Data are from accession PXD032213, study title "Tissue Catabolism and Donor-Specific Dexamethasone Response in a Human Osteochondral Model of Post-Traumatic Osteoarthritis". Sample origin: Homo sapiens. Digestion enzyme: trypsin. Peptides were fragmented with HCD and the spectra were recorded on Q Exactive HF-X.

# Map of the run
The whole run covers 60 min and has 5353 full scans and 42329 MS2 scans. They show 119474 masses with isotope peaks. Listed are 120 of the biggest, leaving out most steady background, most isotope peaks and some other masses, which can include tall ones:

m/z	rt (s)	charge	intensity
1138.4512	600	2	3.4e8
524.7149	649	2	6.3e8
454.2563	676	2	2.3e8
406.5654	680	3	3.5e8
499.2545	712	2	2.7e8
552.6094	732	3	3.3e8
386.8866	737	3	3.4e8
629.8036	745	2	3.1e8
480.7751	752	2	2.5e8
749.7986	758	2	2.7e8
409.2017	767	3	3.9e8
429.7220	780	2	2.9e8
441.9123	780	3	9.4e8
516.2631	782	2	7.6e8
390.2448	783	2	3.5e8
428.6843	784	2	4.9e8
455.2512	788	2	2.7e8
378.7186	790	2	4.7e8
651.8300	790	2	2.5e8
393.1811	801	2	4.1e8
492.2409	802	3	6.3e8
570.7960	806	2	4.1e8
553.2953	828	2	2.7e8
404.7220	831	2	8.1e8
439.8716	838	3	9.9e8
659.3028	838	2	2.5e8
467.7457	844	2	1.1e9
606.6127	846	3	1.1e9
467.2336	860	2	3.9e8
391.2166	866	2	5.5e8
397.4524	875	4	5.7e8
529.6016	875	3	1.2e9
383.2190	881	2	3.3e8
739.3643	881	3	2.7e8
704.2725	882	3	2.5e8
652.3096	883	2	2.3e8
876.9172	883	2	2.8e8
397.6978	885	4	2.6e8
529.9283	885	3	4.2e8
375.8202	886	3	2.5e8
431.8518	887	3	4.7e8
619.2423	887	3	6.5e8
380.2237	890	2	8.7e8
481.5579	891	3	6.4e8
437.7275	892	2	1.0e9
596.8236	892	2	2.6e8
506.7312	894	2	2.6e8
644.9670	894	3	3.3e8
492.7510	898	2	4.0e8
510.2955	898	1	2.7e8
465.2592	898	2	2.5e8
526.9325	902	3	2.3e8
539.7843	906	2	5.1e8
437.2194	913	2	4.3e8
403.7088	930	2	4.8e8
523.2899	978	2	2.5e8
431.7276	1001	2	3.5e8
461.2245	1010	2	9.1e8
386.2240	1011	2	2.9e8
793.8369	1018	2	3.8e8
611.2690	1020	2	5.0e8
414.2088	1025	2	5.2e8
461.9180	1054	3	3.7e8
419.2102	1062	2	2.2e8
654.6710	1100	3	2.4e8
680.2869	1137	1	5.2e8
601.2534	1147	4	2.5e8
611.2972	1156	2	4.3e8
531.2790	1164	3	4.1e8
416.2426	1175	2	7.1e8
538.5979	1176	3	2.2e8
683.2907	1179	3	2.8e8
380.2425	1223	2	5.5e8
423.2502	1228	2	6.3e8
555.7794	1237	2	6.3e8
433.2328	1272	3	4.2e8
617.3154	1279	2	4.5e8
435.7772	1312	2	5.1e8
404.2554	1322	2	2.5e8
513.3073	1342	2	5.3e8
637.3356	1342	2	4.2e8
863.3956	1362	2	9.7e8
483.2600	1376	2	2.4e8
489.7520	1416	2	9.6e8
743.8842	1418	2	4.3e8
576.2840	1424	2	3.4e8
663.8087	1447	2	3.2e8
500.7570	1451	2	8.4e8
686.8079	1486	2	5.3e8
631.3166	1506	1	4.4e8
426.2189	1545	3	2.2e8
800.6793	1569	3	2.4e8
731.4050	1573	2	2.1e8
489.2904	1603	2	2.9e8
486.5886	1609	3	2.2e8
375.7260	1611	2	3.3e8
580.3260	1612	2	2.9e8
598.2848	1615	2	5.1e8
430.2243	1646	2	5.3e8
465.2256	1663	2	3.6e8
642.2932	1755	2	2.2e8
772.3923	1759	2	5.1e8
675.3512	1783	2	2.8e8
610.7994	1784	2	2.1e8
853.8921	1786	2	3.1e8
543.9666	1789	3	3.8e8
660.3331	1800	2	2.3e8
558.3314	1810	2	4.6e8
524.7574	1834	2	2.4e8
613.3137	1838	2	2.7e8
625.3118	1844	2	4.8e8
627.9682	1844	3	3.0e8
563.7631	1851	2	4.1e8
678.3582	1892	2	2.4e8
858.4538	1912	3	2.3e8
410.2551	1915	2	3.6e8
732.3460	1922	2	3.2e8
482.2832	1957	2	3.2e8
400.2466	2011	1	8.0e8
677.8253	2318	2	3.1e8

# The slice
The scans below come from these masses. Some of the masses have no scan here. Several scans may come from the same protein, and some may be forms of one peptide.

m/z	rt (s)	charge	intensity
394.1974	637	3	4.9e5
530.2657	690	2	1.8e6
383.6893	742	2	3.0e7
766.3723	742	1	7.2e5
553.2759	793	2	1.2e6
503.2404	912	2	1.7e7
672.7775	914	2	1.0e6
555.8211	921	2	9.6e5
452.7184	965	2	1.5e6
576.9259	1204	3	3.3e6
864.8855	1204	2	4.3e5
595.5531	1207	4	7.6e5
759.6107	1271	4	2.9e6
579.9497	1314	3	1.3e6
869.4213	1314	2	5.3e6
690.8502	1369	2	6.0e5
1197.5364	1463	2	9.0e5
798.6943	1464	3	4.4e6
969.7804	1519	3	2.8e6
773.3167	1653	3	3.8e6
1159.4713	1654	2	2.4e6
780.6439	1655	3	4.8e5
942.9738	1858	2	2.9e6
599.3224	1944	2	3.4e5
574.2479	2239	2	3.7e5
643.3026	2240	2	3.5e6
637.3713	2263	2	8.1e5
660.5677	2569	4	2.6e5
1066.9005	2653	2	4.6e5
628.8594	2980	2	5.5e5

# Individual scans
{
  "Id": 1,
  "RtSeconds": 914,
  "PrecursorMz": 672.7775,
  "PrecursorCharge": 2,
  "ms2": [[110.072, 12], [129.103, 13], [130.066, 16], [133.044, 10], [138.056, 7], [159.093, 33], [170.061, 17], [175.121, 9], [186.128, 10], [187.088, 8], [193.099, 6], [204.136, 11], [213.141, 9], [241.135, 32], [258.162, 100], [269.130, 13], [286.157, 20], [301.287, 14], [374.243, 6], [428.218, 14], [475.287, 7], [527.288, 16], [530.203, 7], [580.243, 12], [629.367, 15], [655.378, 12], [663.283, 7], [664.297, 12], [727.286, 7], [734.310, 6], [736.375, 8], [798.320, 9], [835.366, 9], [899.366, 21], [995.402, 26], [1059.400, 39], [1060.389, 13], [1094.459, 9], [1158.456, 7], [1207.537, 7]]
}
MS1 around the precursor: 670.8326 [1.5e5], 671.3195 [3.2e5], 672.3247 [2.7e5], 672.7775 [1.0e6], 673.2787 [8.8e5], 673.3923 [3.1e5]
Proposed sequence: WVC(+57.02)TAM(+15.99)TC(+57.02)DGK, 0.99
Source protein: Follistatin-related protein 1 (FSTL1, Q12841)
Ion assignments: 204.136: y2 | 580.243: y5 | 727.286: y6 | 798.320: y7 | 899.366: y8 | 1059.400: y9 | 530.203: y9²⁺ | 286.157: b2 | 129.103: y1-H2O | 663.283: y6-CH4SO | 835.366: y8-CH4SO | 995.402: y9-CH4SO | 258.162: a2 | 133.044: immonium C(cam) | 159.093: immonium W

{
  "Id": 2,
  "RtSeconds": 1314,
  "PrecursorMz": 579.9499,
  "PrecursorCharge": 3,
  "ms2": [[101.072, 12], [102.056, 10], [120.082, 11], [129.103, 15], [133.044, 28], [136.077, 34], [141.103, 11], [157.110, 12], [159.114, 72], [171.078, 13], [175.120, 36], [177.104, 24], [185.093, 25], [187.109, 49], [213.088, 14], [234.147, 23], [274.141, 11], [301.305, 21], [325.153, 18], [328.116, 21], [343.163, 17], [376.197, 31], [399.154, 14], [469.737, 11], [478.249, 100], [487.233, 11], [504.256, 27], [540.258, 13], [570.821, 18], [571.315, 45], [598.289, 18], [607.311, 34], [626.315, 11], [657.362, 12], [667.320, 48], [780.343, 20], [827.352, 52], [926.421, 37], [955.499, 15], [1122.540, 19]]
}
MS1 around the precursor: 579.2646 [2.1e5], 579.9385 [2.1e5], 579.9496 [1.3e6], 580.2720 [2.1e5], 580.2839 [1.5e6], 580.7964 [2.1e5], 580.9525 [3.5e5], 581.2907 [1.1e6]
Proposed sequence: SVSPSASPVVC(+57.02)YQSNR, 0.99
Source protein: Follistatin-related protein 1 (FSTL1, Q12841)
Ion assignments: 175.120: y1 | 376.197: y3 | 504.256: y4 | 667.320: y5 | 827.352: y6 | 926.421: y7 | 1122.540: y9 | 187.109: b2 | 274.141: b3 | 157.110: y1-H2O | 487.233: y4-NH3 | 598.289: b7-H2O | 159.114: a2 | 185.093: internal-SP | 343.163: internal-SPSA | 101.072: immonium Q | 133.044: immonium C(cam) | 136.077: immonium Y

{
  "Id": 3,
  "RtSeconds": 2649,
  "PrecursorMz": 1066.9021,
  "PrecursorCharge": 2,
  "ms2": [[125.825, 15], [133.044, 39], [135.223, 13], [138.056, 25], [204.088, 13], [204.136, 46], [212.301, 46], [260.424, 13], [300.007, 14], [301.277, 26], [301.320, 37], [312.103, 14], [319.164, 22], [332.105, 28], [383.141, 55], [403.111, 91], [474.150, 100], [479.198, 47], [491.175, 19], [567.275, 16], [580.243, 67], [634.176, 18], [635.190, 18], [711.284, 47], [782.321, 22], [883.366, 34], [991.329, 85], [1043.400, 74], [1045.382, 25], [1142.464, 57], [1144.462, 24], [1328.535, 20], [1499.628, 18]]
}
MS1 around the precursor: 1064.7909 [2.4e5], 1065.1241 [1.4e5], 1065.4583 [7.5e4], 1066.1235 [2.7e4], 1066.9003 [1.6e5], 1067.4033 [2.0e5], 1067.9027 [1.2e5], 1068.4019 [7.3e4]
Proposed sequence: C(+39.99)VC(+57.02)AC(+57.02)GNWVC(+57.02)TAMTC(+57.02)DGK, 0.75; else another sequence or form, 0.25
Source protein: Follistatin-related protein 1 (FSTL1, Q12841), if the peptide is right
Ion assignments: 204.136: y2 | 319.164: y3 | 479.198: y4 | 580.243: y5 | 711.284: y6 | 782.321: y7 | 883.366: y8 | 1043.400: y9 | 1142.464: y10 | 1328.535: y11 | 1499.628: y13 | 403.111: b3 | 474.150: b4 | 634.176: b5 | 991.329: b8 | 332.105: internal-C(+57.02)GN | 491.175: internal-VC(+57.02)AC(+57.02) | 133.044: immonium C(cam)

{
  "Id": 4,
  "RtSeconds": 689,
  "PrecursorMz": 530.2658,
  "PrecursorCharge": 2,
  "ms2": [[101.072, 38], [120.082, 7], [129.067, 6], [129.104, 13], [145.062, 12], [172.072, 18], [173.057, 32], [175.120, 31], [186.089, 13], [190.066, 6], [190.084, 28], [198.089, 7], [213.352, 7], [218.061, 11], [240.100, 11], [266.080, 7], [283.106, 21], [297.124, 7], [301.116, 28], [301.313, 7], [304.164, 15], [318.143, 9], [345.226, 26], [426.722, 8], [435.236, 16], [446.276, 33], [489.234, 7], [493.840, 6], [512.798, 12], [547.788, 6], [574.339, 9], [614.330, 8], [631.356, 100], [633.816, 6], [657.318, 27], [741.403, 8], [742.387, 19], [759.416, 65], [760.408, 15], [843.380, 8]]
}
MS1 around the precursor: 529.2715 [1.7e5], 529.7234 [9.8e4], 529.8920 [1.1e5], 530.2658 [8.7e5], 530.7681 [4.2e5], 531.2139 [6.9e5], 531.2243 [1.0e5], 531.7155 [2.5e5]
Proposed sequence: DGQQGQTGLR, 0.99
Source protein: Collagen alpha-1(XVI) chain (COL16A1, Q07092)
Ion assignments: 175.120: y1 | 345.226: y3 | 446.276: y4 | 574.339: y5 | 631.356: y6 | 759.416: y7 | 173.057: b2 | 301.116: b3 | 614.330: y6-NH3 | 741.403: y7-H2O | 742.387: y7-NH3 | 435.236: y8-H2O²⁺ | 283.106: b3-H2O | 145.062: a2 | 186.089: internal-GQ | 101.072: immonium Q

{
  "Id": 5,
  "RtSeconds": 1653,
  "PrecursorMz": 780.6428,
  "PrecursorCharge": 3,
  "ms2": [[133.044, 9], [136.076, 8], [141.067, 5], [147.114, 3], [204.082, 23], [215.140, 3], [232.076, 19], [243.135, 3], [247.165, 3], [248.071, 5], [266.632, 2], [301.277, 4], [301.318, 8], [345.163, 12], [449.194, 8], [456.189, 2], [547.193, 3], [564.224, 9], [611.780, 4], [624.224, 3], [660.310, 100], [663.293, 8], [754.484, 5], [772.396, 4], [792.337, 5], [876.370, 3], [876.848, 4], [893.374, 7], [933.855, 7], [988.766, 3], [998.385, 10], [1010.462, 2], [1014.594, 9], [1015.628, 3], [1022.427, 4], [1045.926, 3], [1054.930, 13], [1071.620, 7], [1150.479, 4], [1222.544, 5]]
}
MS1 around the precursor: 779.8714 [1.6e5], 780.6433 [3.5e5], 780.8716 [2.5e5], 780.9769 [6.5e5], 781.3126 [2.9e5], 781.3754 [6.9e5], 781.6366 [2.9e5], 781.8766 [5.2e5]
Proposed sequence: C(+57.02)ALEDETYADGAETEVDC(+57.02)NR and a sodium ion in place of a proton (+21.982 Da), position not fixed by the fragments, 0.90
Source protein: Follistatin-related protein 1 (FSTL1, Q12841)
Ion assignments: 449.194: y3 | 564.224: y4 | 663.293: y5 | 792.337: y6 | 893.374: y7 | 1022.427: y8 | 1150.479: y10 | 933.855: y16²⁺ | 998.385: y17²⁺ | 1054.930: y18²⁺ | 232.076: b2 | 345.163: b3 | 547.193: y4-NH3 | 876.370: y7-NH3 | 1045.926: y18-H2O²⁺ | 456.189: b4-H2O | 133.044: a1 | 204.082: a2 | 215.140: internal-LE-CO | 243.135: internal-LE | 136.076: immonium Y

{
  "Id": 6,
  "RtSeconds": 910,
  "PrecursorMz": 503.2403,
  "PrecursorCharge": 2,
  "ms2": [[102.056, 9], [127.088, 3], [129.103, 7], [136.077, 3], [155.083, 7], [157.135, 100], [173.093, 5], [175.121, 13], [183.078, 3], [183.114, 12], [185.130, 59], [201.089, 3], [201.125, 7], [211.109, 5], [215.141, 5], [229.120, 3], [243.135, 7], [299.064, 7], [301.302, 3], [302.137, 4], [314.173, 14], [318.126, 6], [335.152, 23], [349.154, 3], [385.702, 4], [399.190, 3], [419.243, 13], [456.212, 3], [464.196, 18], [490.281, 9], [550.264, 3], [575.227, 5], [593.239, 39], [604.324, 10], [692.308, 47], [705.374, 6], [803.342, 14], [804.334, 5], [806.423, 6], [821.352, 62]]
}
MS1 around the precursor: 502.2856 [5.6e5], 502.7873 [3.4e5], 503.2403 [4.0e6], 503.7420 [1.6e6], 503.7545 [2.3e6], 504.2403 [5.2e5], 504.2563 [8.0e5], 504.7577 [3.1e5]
Proposed sequence: ALEVEEC(+57.02)R, 0.99
Source protein: Basement membrane-specific heparan sulfate proteoglycan core protein (HSPG2, P98160)
Ion assignments: 175.121: y1 | 335.152: y2 | 464.196: y3 | 593.239: y4 | 692.308: y5 | 821.352: y6 | 185.130: b2 | 314.173: b3 | 318.126: y2-NH3 | 575.227: y4-H2O | 803.342: y6-H2O | 157.135: a2 | 201.125: internal-EV-CO | 211.109: internal-EV-H2O | 215.141: internal-LE-CO | 229.120: internal-EV | 243.135: internal-LE | 102.056: immonium E
Probable co-eluting peptide: EATTNAPFR, 2+, precursor 503.75. Ions: 201.089: b2 | 302.137: b3 | 419.243: y3 | 490.281: y4 | 604.324: y5 | 705.374: y6 | 806.423: y7

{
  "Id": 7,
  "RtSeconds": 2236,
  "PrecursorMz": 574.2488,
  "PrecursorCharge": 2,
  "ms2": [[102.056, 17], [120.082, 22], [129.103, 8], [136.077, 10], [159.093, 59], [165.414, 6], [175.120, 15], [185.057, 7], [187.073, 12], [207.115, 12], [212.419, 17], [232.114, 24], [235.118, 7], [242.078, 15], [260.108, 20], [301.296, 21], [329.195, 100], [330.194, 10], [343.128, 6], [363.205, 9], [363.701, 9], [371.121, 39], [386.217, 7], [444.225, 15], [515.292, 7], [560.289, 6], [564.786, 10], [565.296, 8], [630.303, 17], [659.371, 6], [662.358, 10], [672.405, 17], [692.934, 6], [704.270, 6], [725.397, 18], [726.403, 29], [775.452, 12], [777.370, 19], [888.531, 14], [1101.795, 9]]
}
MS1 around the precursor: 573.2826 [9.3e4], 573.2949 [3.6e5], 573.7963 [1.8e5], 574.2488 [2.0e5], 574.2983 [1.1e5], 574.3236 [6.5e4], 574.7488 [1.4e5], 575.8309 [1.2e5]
Proposed sequence: SN(-17.03)GEFWDPGR, 0.70; else another sequence or form, 0.30
Source protein: CD109 antigen (CD109, Q6YHK3), if the peptide is right
Ion assignments: 175.120: y1 | 329.195: y3 | 444.225: y4 | 630.303: y5 | 777.370: y6 | 185.057: b2 | 242.078: b3 | 371.121: b4 | 704.270: b6 | 343.128: a4 | 187.073: internal-GE | 102.056: immonium E | 120.082: immonium F | 159.093: immonium W

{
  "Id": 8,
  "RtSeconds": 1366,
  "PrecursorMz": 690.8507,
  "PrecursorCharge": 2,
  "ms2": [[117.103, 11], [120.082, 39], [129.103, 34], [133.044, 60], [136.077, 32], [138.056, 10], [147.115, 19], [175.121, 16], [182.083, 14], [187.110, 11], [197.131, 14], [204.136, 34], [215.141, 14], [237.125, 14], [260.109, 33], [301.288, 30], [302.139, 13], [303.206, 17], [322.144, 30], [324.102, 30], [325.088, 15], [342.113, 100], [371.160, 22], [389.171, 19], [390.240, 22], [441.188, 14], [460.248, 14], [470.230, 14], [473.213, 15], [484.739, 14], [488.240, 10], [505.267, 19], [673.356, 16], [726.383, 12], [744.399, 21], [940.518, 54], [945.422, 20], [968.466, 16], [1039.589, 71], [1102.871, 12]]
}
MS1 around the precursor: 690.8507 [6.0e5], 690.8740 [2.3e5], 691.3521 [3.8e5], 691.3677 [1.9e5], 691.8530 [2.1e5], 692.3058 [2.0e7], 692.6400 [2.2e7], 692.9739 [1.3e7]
Proposed sequence: KSVSPSASPVVC(+57.02)Y, 0.85; else another sequence or form, 0.15
Source protein: Follistatin-related protein 1 (FSTL1, Q12841)
Ion assignments: 182.083: y1 | 342.113: y2 | 441.188: y3 | 744.399: b8 | 940.518: b10 | 1039.589: b11 | 324.102: y2-H2O | 726.383: b8-H2O | 133.044: immonium C(cam) | 136.077: immonium Y

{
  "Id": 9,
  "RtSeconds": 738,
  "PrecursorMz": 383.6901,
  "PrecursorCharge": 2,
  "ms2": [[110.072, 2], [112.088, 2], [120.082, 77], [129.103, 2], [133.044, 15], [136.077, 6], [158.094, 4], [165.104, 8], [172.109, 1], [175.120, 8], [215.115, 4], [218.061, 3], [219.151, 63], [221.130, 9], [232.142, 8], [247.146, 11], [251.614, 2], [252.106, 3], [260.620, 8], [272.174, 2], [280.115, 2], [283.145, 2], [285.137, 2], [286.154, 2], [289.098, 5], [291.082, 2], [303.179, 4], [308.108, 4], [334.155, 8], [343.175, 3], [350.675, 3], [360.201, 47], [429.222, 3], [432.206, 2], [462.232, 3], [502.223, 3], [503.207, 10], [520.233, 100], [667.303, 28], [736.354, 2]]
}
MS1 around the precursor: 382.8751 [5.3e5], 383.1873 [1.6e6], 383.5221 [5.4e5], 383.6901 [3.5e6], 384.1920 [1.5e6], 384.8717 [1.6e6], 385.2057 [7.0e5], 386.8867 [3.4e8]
Proposed sequence: VFC(+57.02)GAGR, 0.99
Source protein: Follistatin-related protein 1 (FSTL1, Q12841)
Ion assignments: 175.120: y1 | 232.142: y2 | 303.179: y3 | 360.201: y4 | 520.233: y5 | 260.620: y5²⁺ | 667.303: y6 | 334.155: y6²⁺ | 247.146: b2 | 158.094: y1-NH3 | 215.115: y2-NH3 | 286.154: y3-NH3 | 343.175: y4-NH3 | 503.207: y5-NH3 | 252.106: y5-NH3²⁺ | 219.151: a2 | 218.061: internal-C(+57.02)G | 280.115: internal-FC(+57.02)-CO | 289.098: internal-C(+57.02)GA | 308.108: internal-FC(+57.02) | 112.088: immonium R-NH3 | 120.082: immonium F | 133.044: immonium C(cam)

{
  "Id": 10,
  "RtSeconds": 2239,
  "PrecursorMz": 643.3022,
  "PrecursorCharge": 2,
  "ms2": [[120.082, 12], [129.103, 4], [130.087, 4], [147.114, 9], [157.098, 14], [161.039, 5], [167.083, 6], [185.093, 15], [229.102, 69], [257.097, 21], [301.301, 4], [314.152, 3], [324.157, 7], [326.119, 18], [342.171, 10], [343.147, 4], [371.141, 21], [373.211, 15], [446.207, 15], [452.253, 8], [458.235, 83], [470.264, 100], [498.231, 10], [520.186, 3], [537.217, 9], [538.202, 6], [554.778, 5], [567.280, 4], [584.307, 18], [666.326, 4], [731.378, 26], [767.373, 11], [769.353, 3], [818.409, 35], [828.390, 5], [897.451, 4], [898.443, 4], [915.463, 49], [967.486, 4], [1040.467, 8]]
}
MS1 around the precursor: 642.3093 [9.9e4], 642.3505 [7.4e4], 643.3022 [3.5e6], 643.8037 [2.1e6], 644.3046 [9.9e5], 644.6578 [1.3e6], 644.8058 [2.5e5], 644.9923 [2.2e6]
Proposed sequence: C(+57.02)LN(-17.03)PSFNPPEK, 0.55; else another sequence or form, 0.45
Source protein: Follistatin-related protein 1 (FSTL1, Q12841), if the peptide is right
Ion assignments: 147.114: y1 | 373.211: y3 | 470.264: y4 | 584.307: y5 | 731.378: y6 | 818.409: y7 | 915.463: y8 | 458.235: y8²⁺ | 371.141: b3 | 129.103: y1-H2O | 130.087: y1-NH3 | 452.253: y4-H2O | 567.280: y5-NH3 | 897.451: y8-H2O | 898.443: y8-NH3 | 498.231: y9-NH3²⁺ | 554.778: y10-NH3²⁺ | 537.217: b5-H2O | 538.202: b5-NH3 | 343.147: a3 | 157.098: internal-PS-CO | 167.083: internal-PS-H2O | 185.093: internal-PS | 324.157: internal-PPE | 446.207: internal-PSFN | 120.082: immonium F

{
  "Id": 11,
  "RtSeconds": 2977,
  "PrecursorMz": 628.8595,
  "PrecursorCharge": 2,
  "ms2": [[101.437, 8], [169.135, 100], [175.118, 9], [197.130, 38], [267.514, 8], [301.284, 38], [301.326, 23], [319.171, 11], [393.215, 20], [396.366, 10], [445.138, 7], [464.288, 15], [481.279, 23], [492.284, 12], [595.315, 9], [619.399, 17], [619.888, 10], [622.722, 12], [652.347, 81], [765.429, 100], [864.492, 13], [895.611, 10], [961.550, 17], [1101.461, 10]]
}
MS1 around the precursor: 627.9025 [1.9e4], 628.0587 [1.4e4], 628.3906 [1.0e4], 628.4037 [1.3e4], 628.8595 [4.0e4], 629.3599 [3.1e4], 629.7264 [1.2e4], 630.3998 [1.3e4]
Proposed sequence: (-17.03)-QLAPVLGYLGSR, 0.99
Source protein: Superoxide dismutase [Mn], mitochondrial (SOD2, P04179)
Ion assignments: 175.118: y1 | 319.171: y3 | 595.315: y5 | 652.347: y6 | 765.429: y7 | 864.492: y8 | 961.550: y9 | 481.279: y9²⁺ | 393.215: b4 | 492.284: b5 | 197.130: a2 | 464.288: a5

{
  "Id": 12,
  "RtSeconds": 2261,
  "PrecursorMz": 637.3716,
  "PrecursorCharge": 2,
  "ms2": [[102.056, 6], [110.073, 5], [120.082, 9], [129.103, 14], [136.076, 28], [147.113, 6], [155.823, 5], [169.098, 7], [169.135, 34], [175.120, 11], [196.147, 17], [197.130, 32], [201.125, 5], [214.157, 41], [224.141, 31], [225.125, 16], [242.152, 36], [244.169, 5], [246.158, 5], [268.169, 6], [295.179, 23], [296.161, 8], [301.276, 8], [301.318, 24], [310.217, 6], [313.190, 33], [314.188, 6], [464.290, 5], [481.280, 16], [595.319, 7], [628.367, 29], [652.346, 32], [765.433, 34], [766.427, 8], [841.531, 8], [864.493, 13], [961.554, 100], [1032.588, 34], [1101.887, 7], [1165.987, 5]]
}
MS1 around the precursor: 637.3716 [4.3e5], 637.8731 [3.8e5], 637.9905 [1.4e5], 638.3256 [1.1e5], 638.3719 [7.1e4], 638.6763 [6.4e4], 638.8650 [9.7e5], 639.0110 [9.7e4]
Compared with scan 11, the neutral mass is about 17.02 Da heavier. Recurring here: that scan's y1, y5, y6, y7, y8, y9 and y9²⁺.
Proposed sequence: QLAPVLGYLGSR, 0.99
Source protein: Superoxide dismutase [Mn], mitochondrial (SOD2, P04179)
Ion assignments: 175.120: y1 | 595.319: y5 | 652.346: y6 | 765.433: y7 | 864.493: y8 | 961.554: y9 | 481.280: y9²⁺ | 1032.588: y10 | 242.152: b2 | 313.190: b3 | 224.141: b2-H2O | 225.125: b2-NH3 | 295.179: b3-H2O | 296.161: b3-NH3 | 214.157: a2 | 628.367: precursor-H2O²⁺ | 169.098: internal-AP | 169.135: internal-PV-CO | 197.130: internal-PV | 268.169: internal-APV | 310.217: internal-PVL | 136.076: immonium Y

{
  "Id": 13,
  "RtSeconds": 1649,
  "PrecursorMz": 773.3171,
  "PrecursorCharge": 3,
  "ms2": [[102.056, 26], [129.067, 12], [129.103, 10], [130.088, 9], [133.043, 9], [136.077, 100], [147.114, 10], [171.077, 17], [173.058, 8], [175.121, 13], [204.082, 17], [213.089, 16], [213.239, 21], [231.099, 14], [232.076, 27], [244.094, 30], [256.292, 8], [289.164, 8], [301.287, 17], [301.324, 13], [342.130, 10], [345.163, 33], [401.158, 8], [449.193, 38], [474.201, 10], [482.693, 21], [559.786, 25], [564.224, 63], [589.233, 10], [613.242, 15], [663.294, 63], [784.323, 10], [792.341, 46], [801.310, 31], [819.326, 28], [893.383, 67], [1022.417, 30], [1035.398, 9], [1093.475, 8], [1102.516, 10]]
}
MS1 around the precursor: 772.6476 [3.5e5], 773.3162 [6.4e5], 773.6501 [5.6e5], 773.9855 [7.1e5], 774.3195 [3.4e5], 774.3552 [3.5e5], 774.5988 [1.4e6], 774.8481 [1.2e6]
Compared with scan 5, this peptide measures about 21.98 Da lighter. The peaks in common include scan 5's b2, b3, y3, y4, y5, y6, y7 and y8.
Proposed sequence: C(+57.02)ALEDETYADGAETEVDC(+57.02)NR, 0.99
Source protein: Follistatin-related protein 1 (FSTL1, Q12841)
Ion assignments: 175.121: y1 | 289.164: y2 | 449.193: y3 | 564.224: y4 | 663.294: y5 | 792.341: y6 | 893.383: y7 | 1022.417: y8 | 1093.475: y9 | 232.076: b2 | 345.163: b3 | 474.201: b4 | 589.233: b5 | 819.326: b7 | 801.310: b7-H2O | 133.043: a1 | 204.082: a2 | 129.067: internal-GA | 173.058: internal-DG | 213.089: internal-ET-H2O | 231.099: internal-ET | 244.094: internal-ADG | 102.056: immonium E | 136.077: immonium Y

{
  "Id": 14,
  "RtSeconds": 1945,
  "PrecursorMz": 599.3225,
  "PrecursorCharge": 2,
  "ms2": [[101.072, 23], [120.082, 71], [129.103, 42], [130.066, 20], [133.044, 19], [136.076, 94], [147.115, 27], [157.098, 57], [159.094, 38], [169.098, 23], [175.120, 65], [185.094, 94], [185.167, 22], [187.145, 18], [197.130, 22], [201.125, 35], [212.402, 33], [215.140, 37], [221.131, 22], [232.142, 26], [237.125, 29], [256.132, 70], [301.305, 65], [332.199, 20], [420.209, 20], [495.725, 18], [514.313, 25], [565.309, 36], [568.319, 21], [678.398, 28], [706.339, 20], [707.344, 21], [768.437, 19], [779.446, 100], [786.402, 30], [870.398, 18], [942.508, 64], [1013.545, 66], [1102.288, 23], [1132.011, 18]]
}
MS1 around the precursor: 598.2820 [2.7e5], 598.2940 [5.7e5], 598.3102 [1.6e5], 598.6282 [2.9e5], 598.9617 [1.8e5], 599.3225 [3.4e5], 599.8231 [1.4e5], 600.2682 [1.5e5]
Proposed sequence: SPAYTLVW(+3.99)TR, 0.85; else another sequence or form, 0.15
Source protein: Basement membrane-specific heparan sulfate proteoglycan core protein (HSPG2, P98160)
Ion assignments: 175.120: y1 | 565.309: y4 | 678.398: y5 | 779.446: y6 | 942.508: y7 | 1013.545: y8 | 185.094: b2 | 256.132: b3 | 157.098: a2 | 169.098: internal-PA | 187.145: internal-TL-CO | 197.130: internal-TL-H2O | 215.140: internal-TL | 136.076: immonium Y | 159.094: immonium W

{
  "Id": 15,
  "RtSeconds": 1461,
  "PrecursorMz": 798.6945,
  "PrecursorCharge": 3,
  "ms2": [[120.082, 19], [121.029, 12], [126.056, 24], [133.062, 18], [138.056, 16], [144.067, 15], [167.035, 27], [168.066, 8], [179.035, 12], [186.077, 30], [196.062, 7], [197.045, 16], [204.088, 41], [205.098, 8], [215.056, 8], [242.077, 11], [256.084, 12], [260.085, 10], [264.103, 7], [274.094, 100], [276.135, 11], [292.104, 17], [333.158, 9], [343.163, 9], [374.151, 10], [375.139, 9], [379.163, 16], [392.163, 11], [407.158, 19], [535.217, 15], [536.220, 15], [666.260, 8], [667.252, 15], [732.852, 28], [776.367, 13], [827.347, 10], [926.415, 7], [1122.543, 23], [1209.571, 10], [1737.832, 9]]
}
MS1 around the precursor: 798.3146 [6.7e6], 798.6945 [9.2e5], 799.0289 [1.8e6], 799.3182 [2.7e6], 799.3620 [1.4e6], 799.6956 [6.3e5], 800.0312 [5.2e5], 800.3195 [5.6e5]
Proposed sequence: SVSPSASPVVC(+57.02)YQSNR + O-linked sugar of composition HexNAc1Hex1NeuAc1 (+656.228 Da) (site open), 0.90
Source protein: Follistatin-related protein 1 (FSTL1, Q12841)
Ion assignments: 827.347: y6 | 926.415: y7 | 1122.543: y9 | 1209.571: y10 | 732.852: y13²⁺ | 776.367: y14²⁺ | 138.056: HexNAc fragment oxonium | 144.067: HexNAc fragment oxonium | 168.066: HexNAc-2H2O oxonium | 186.077: HexNAc-H2O oxonium | 204.088: HexNAc oxonium | 274.094: NeuAc-H2O oxonium | 292.104: NeuAc oxonium | 1737.832: Y0 | 343.163: internal-SPSA | 379.163: internal-YQS

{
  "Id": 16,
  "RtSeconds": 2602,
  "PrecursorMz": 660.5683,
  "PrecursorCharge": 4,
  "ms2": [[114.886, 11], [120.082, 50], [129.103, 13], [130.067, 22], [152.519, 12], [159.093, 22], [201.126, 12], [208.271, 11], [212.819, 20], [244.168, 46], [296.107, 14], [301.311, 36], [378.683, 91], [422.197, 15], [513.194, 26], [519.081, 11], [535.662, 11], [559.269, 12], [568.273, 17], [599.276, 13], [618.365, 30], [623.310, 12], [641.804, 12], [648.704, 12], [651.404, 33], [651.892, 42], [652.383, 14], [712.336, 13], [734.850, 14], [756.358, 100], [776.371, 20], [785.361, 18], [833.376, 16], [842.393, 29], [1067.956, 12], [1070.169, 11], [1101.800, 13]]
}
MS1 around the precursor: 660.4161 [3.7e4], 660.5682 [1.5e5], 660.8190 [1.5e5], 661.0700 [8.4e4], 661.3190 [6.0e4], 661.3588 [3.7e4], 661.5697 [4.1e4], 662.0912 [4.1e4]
Proposed sequence: FN(+0.98)GGGHINHSIFWTNLSPN(+0.98)GGGEPK, 0.75; else FNGGGHIN(+0.98)HSIFWTNLSPN(+0.98)GGGEPK, 0.05; else another sequence or form, 0.20
The doubt is over which residue is modified.
Source protein: Superoxide dismutase [Mn], mitochondrial (SOD2, P04179)
Ion assignments (best match): 244.168: y2 | 756.358: y8 | 378.683: y8²⁺ | 422.197: y9²⁺ | 568.273: b11²⁺ | 641.804: b12²⁺ | 734.850: b13²⁺ | 785.361: b14²⁺ | 842.393: b15²⁺ | 129.103: y1-H2O | 559.269: b11-H2O²⁺ | 776.371: b14-H2O²⁺ | 201.126: internal-SI | 513.194: internal-PN(+0.98)GGGE | 120.082: immonium F | 159.093: immonium W

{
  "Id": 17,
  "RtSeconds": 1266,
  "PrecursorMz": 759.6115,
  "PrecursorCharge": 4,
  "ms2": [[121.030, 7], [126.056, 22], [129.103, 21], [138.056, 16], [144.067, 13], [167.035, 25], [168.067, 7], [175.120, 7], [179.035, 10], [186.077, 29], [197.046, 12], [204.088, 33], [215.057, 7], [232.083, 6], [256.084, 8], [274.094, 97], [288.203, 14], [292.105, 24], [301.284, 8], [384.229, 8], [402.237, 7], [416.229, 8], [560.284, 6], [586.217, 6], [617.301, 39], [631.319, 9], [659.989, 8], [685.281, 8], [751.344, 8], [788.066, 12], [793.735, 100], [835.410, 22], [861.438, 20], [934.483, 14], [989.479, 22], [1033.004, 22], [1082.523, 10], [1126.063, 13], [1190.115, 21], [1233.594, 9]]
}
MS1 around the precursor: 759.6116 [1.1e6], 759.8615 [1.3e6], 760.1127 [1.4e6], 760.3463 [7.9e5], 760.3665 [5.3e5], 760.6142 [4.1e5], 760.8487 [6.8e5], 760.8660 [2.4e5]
Proposed sequence: no confident match

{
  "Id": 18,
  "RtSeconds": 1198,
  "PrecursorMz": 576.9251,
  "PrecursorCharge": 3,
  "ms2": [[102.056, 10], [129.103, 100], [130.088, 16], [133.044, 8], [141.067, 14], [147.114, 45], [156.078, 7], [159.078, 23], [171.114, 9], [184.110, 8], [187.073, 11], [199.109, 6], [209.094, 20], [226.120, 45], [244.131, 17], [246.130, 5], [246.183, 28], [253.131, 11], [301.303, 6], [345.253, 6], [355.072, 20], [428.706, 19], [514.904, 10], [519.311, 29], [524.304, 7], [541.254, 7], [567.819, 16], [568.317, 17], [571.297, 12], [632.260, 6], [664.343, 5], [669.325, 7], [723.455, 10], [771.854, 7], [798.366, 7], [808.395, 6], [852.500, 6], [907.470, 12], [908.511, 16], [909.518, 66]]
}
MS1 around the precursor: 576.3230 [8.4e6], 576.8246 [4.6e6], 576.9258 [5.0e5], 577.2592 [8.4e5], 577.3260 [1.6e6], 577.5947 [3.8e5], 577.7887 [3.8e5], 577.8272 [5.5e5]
Proposed sequence: GEPTC(+57.02)LC(+57.02)IEQC(+57.02)KPH, 0.85; else another sequence or form, 0.15
Source protein: Follistatin-related protein 1 (FSTL1, Q12841)
Ion assignments: 156.078: y1 | 253.131: y2 | 541.254: y4 | 669.325: y5 | 798.366: y6 | 771.854: y12²⁺ | 514.904: y12³⁺ | 187.073: b2 | 159.078: a2 | 102.056: immonium E | 133.044: immonium C(cam)

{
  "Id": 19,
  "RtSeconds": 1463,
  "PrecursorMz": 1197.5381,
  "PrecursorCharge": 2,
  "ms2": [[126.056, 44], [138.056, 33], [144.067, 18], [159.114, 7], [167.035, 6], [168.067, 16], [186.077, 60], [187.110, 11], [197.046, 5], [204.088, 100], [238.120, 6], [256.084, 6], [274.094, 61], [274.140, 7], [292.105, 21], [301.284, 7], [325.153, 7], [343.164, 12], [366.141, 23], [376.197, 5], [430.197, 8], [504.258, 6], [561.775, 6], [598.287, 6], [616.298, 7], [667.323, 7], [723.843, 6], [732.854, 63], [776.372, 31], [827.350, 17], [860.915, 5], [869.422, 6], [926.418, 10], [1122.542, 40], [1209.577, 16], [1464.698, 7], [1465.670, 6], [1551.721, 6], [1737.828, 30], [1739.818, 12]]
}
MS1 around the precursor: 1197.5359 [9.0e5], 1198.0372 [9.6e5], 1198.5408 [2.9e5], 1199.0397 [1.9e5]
Proposed sequence: SVSPSASPVVC(+57.02)YQSNR plus O-linked sugar of composition HexNAc1Hex1NeuAc1 (+656.228 Da), site not determined, 0.90
Source protein: Follistatin-related protein 1 (FSTL1, Q12841)
Ion assignments: 376.197: y3 | 504.258: y4 | 667.323: y5 | 827.350: y6 | 926.418: y7 | 1122.542: y9 | 561.775: y9²⁺ | 1209.577: y10 | 1464.698: y13 | 732.854: y13²⁺ | 1551.721: y14 | 776.372: y14²⁺ | 187.110: b2 | 274.140: b3 | 616.298: b7 | 723.843: y13-H2O²⁺ | 598.287: b7-H2O | 159.114: a2 | 138.056: HexNAc fragment oxonium | 144.067: HexNAc fragment oxonium | 168.067: HexNAc-2H2O oxonium | 186.077: HexNAc-H2O oxonium | 204.088: HexNAc oxonium | 274.094: NeuAc-H2O oxonium | 292.105: NeuAc oxonium | 366.141: HexHexNAc oxonium | 869.422: Y0²⁺ | 1737.828: Y0 | 343.164: internal-SPSA

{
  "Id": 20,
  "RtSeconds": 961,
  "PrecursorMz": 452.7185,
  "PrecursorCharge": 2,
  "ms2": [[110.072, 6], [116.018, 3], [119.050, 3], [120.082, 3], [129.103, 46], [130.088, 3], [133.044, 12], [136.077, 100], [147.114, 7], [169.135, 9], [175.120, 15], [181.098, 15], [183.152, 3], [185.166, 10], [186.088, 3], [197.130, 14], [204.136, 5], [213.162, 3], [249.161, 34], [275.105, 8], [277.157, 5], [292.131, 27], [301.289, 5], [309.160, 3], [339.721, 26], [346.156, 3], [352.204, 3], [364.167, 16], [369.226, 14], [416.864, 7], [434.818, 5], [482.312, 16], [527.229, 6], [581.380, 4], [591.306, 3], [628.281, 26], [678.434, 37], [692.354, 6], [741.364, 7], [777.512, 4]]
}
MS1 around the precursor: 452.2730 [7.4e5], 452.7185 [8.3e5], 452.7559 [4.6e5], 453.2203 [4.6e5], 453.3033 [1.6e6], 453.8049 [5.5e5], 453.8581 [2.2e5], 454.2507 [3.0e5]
Proposed sequence: YLTYC(+57.02)GK, 0.99
Source protein: Growth arrest-specific protein 1 (GAS1, P54826)
Ion assignments: 147.114: y1 | 204.136: y2 | 364.167: y3 | 527.229: y4 | 628.281: y5 | 741.364: y6 | 277.157: b2 | 129.103: y1-H2O | 130.088: y1-NH3 | 346.156: y3-H2O | 249.161: a2 | 133.044: immonium C(cam) | 136.077: immonium Y
Probable co-eluting peptide: KVPVIPPR, 2+, precursor 453.30. Ions: 175.120: y1 | 369.226: y3 | 482.312: y4 | 581.380: y5 | 678.434: y6

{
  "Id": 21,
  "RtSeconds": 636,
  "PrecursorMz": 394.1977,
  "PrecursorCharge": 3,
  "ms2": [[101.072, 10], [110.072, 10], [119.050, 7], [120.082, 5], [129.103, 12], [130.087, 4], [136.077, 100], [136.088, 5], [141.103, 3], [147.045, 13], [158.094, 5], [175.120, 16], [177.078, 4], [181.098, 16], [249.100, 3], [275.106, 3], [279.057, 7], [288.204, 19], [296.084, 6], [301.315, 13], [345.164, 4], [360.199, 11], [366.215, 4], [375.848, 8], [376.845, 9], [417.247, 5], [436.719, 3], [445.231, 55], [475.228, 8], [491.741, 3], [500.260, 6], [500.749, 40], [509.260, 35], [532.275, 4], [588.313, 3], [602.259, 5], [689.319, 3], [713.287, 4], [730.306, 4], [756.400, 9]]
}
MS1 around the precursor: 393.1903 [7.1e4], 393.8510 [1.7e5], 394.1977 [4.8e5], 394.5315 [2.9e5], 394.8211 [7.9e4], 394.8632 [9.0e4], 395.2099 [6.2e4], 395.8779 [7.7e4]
Proposed sequence: YQSNRDELR, 0.99
Source protein: Follistatin-related protein 1 (FSTL1, Q12841)
Ion assignments: 175.120: y1 | 288.204: y2 | 417.247: y3 | 532.275: y4 | 445.231: y7²⁺ | 509.260: y8²⁺ | 158.094: y1-NH3 | 436.719: y7-NH3²⁺ | 500.260: y8-H2O²⁺ | 500.749: y8-NH3²⁺ | 275.106: b2-NH3 | 101.072: immonium Q | 136.077: immonium Y

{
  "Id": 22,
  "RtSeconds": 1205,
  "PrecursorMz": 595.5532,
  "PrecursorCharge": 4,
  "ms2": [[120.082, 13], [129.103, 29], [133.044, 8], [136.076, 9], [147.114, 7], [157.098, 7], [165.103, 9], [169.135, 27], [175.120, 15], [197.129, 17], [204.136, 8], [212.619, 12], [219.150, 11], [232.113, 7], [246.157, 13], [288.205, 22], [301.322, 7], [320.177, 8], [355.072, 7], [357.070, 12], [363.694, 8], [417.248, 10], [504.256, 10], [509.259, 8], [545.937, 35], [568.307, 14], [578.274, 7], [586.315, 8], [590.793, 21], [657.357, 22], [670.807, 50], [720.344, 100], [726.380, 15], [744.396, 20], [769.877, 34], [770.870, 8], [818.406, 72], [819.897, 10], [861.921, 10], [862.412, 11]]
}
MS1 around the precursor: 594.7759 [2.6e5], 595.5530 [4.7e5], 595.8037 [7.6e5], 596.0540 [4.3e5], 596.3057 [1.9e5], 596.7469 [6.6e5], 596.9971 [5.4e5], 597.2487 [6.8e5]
Relative to scan 21, this peptide measures about 1198.61 Da heavier. Recurring here: scan 21's y1, y2, y3 and y8²⁺.
Proposed sequence: KSVSPSASPVVC(+57.02)YQSNRDELR, 0.99
Source protein: Follistatin-related protein 1 (FSTL1, Q12841)
Ion assignments: 175.120: y1 | 288.205: y2 | 417.248: y3 | 509.259: y8²⁺ | 590.793: y9²⁺ | 670.807: y10²⁺ | 720.344: y11²⁺ | 769.877: y12²⁺ | 818.406: y13²⁺ | 545.937: y13³⁺ | 861.921: y14²⁺ | 657.357: b7 | 744.396: b8 | 568.307: b6-H2O | 320.177: b7-H2O²⁺ | 726.380: b8-H2O | 363.694: b8-H2O²⁺ | 169.135: internal-PV-CO | 197.129: internal-PV | 133.044: immonium C(cam) | 136.076: immonium Y

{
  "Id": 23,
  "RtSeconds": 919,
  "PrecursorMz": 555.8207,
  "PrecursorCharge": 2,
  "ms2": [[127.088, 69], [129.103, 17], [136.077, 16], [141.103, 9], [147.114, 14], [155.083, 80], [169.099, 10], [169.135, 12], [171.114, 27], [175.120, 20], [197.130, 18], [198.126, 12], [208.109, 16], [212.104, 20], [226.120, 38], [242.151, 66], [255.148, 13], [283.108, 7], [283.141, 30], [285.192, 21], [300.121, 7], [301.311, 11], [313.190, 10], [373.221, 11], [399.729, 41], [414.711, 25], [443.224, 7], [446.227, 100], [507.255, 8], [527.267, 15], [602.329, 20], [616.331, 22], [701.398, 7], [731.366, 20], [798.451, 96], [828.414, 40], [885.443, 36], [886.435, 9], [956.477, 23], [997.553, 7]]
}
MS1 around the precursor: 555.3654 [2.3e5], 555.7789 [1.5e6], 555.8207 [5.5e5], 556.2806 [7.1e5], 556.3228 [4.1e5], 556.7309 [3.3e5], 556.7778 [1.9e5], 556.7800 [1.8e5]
Proposed sequence: LGAAPVTQPTR, 0.99
Source protein: Collagen alpha-1(XVI) chain (COL16A1, Q07092)
Ion assignments: 175.120: y1 | 373.221: y3 | 602.329: y5 | 701.398: y6 | 798.451: y7 | 399.729: y7²⁺ | 997.553: y10 | 171.114: b2 | 242.151: b3 | 313.190: b4 | 285.192: a4

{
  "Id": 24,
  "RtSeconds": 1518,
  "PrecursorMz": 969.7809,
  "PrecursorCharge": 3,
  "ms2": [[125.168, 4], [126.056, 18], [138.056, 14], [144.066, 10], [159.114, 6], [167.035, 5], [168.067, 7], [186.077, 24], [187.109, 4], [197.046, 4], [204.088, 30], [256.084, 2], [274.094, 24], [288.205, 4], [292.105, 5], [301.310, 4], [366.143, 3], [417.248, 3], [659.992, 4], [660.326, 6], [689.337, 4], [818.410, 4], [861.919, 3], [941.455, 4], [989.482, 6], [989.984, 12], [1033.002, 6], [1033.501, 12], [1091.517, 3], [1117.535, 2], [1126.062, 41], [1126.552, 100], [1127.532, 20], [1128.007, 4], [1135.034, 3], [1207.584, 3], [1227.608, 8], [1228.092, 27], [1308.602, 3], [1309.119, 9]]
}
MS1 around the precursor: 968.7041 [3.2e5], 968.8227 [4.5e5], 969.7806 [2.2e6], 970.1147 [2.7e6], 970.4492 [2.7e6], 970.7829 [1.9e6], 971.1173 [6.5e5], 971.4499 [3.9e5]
Proposed sequence: no peptide assigned

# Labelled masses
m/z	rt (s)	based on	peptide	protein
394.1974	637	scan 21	YQSNRDELR	FSTL1
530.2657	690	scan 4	DGQQGQTGLR	COL16A1
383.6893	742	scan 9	VFC(+57.02)GAGR	FSTL1
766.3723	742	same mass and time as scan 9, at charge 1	VFC(+57.02)GAGR	FSTL1
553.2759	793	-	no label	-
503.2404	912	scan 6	ALEVEEC(+57.02)R	HSPG2
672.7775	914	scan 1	WVC(+57.02)TAM(+15.99)TC(+57.02)DGK	FSTL1
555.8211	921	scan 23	LGAAPVTQPTR	COL16A1
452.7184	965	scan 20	YLTYC(+57.02)GK	GAS1
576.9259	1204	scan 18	GEPTC(+57.02)LC(+57.02)IEQC(+57.02)KPH	FSTL1
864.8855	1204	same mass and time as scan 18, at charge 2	GEPTC(+57.02)LC(+57.02)IEQC(+57.02)KPH	FSTL1
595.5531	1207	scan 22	KSVSPSASPVVC(+57.02)YQSNRDELR	FSTL1
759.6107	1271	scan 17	no label	-
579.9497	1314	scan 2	SVSPSASPVVC(+57.02)YQSNR	FSTL1
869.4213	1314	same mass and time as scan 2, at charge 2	SVSPSASPVVC(+57.02)YQSNR	FSTL1
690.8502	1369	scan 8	KSVSPSASPVVC(+57.02)Y	FSTL1
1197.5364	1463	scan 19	SVSPSASPVVC(+57.02)YQSNR + O-linked sugar of composition HexNAc1Hex1NeuAc1 (+656.228 Da) (site open)	FSTL1
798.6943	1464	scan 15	SVSPSASPVVC(+57.02)YQSNR, carrying O-linked sugar of composition HexNAc1Hex1NeuAc1 (+656.228 Da) at an undetermined site	FSTL1
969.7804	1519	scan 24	no label	-
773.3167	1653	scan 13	C(+57.02)ALEDETYADGAETEVDC(+57.02)NR	FSTL1
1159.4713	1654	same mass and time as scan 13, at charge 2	C(+57.02)ALEDETYADGAETEVDC(+57.02)NR	FSTL1
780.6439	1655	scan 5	C(+57.02)ALEDETYADGAETEVDC(+57.02)NR with a sodium ion in place of a proton (+21.982 Da); the site is not settled	FSTL1
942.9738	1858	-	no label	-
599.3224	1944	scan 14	SPAYTLVW(+3.99)TR	HSPG2
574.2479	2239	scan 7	SN(-17.03)GEFWDPGR (uncertain)	CD109, if the peptide is right
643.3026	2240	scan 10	C(+57.02)LN(-17.03)PSFNPPEK (uncertain)	FSTL1, if the peptide is right
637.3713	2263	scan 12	QLAPVLGYLGSR	SOD2
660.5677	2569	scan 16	FN(+0.98)GGGHINHSIFWTNLSPN(+0.98)GGGEPK (site uncertain)	SOD2
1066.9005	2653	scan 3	C(+39.99)VC(+57.02)AC(+57.02)GNWVC(+57.02)TAMTC(+57.02)DGK (uncertain)	FSTL1, if the peptide is right
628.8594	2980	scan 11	(-17.03)-QLAPVLGYLGSR	SOD2

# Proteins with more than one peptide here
- Scans 1, 2, 5, 8, 9, 13, 15, 18, 19, 21 and 22: 8 peptides of Follistatin-related protein 1 (FSTL1, Q12841). These scans cover residues 34-40, 48-61, 102-122, 233-252 and 260-270 of its 308 residues. Scans 3 and 10 may belong here too.
- Scans 4 and 23: 2 peptides of Collagen alpha-1(XVI) chain (COL16A1, Q07092). These scans cover residues 79-89 and 849-858 of its 1604 residues.
- Scans 6 and 14: 2 peptides of Basement membrane-specific heparan sulfate proteoglycan core protein (HSPG2, P98160). These scans cover residues 1524-1531 and 1799-1808 of its 4391 residues.
- Scans 11, 12 and 16: 2 peptides of Superoxide dismutase [Mn], mitochondrial (SOD2, P04179). These scans cover residues 12-23 and 90-114 of its 222 residues.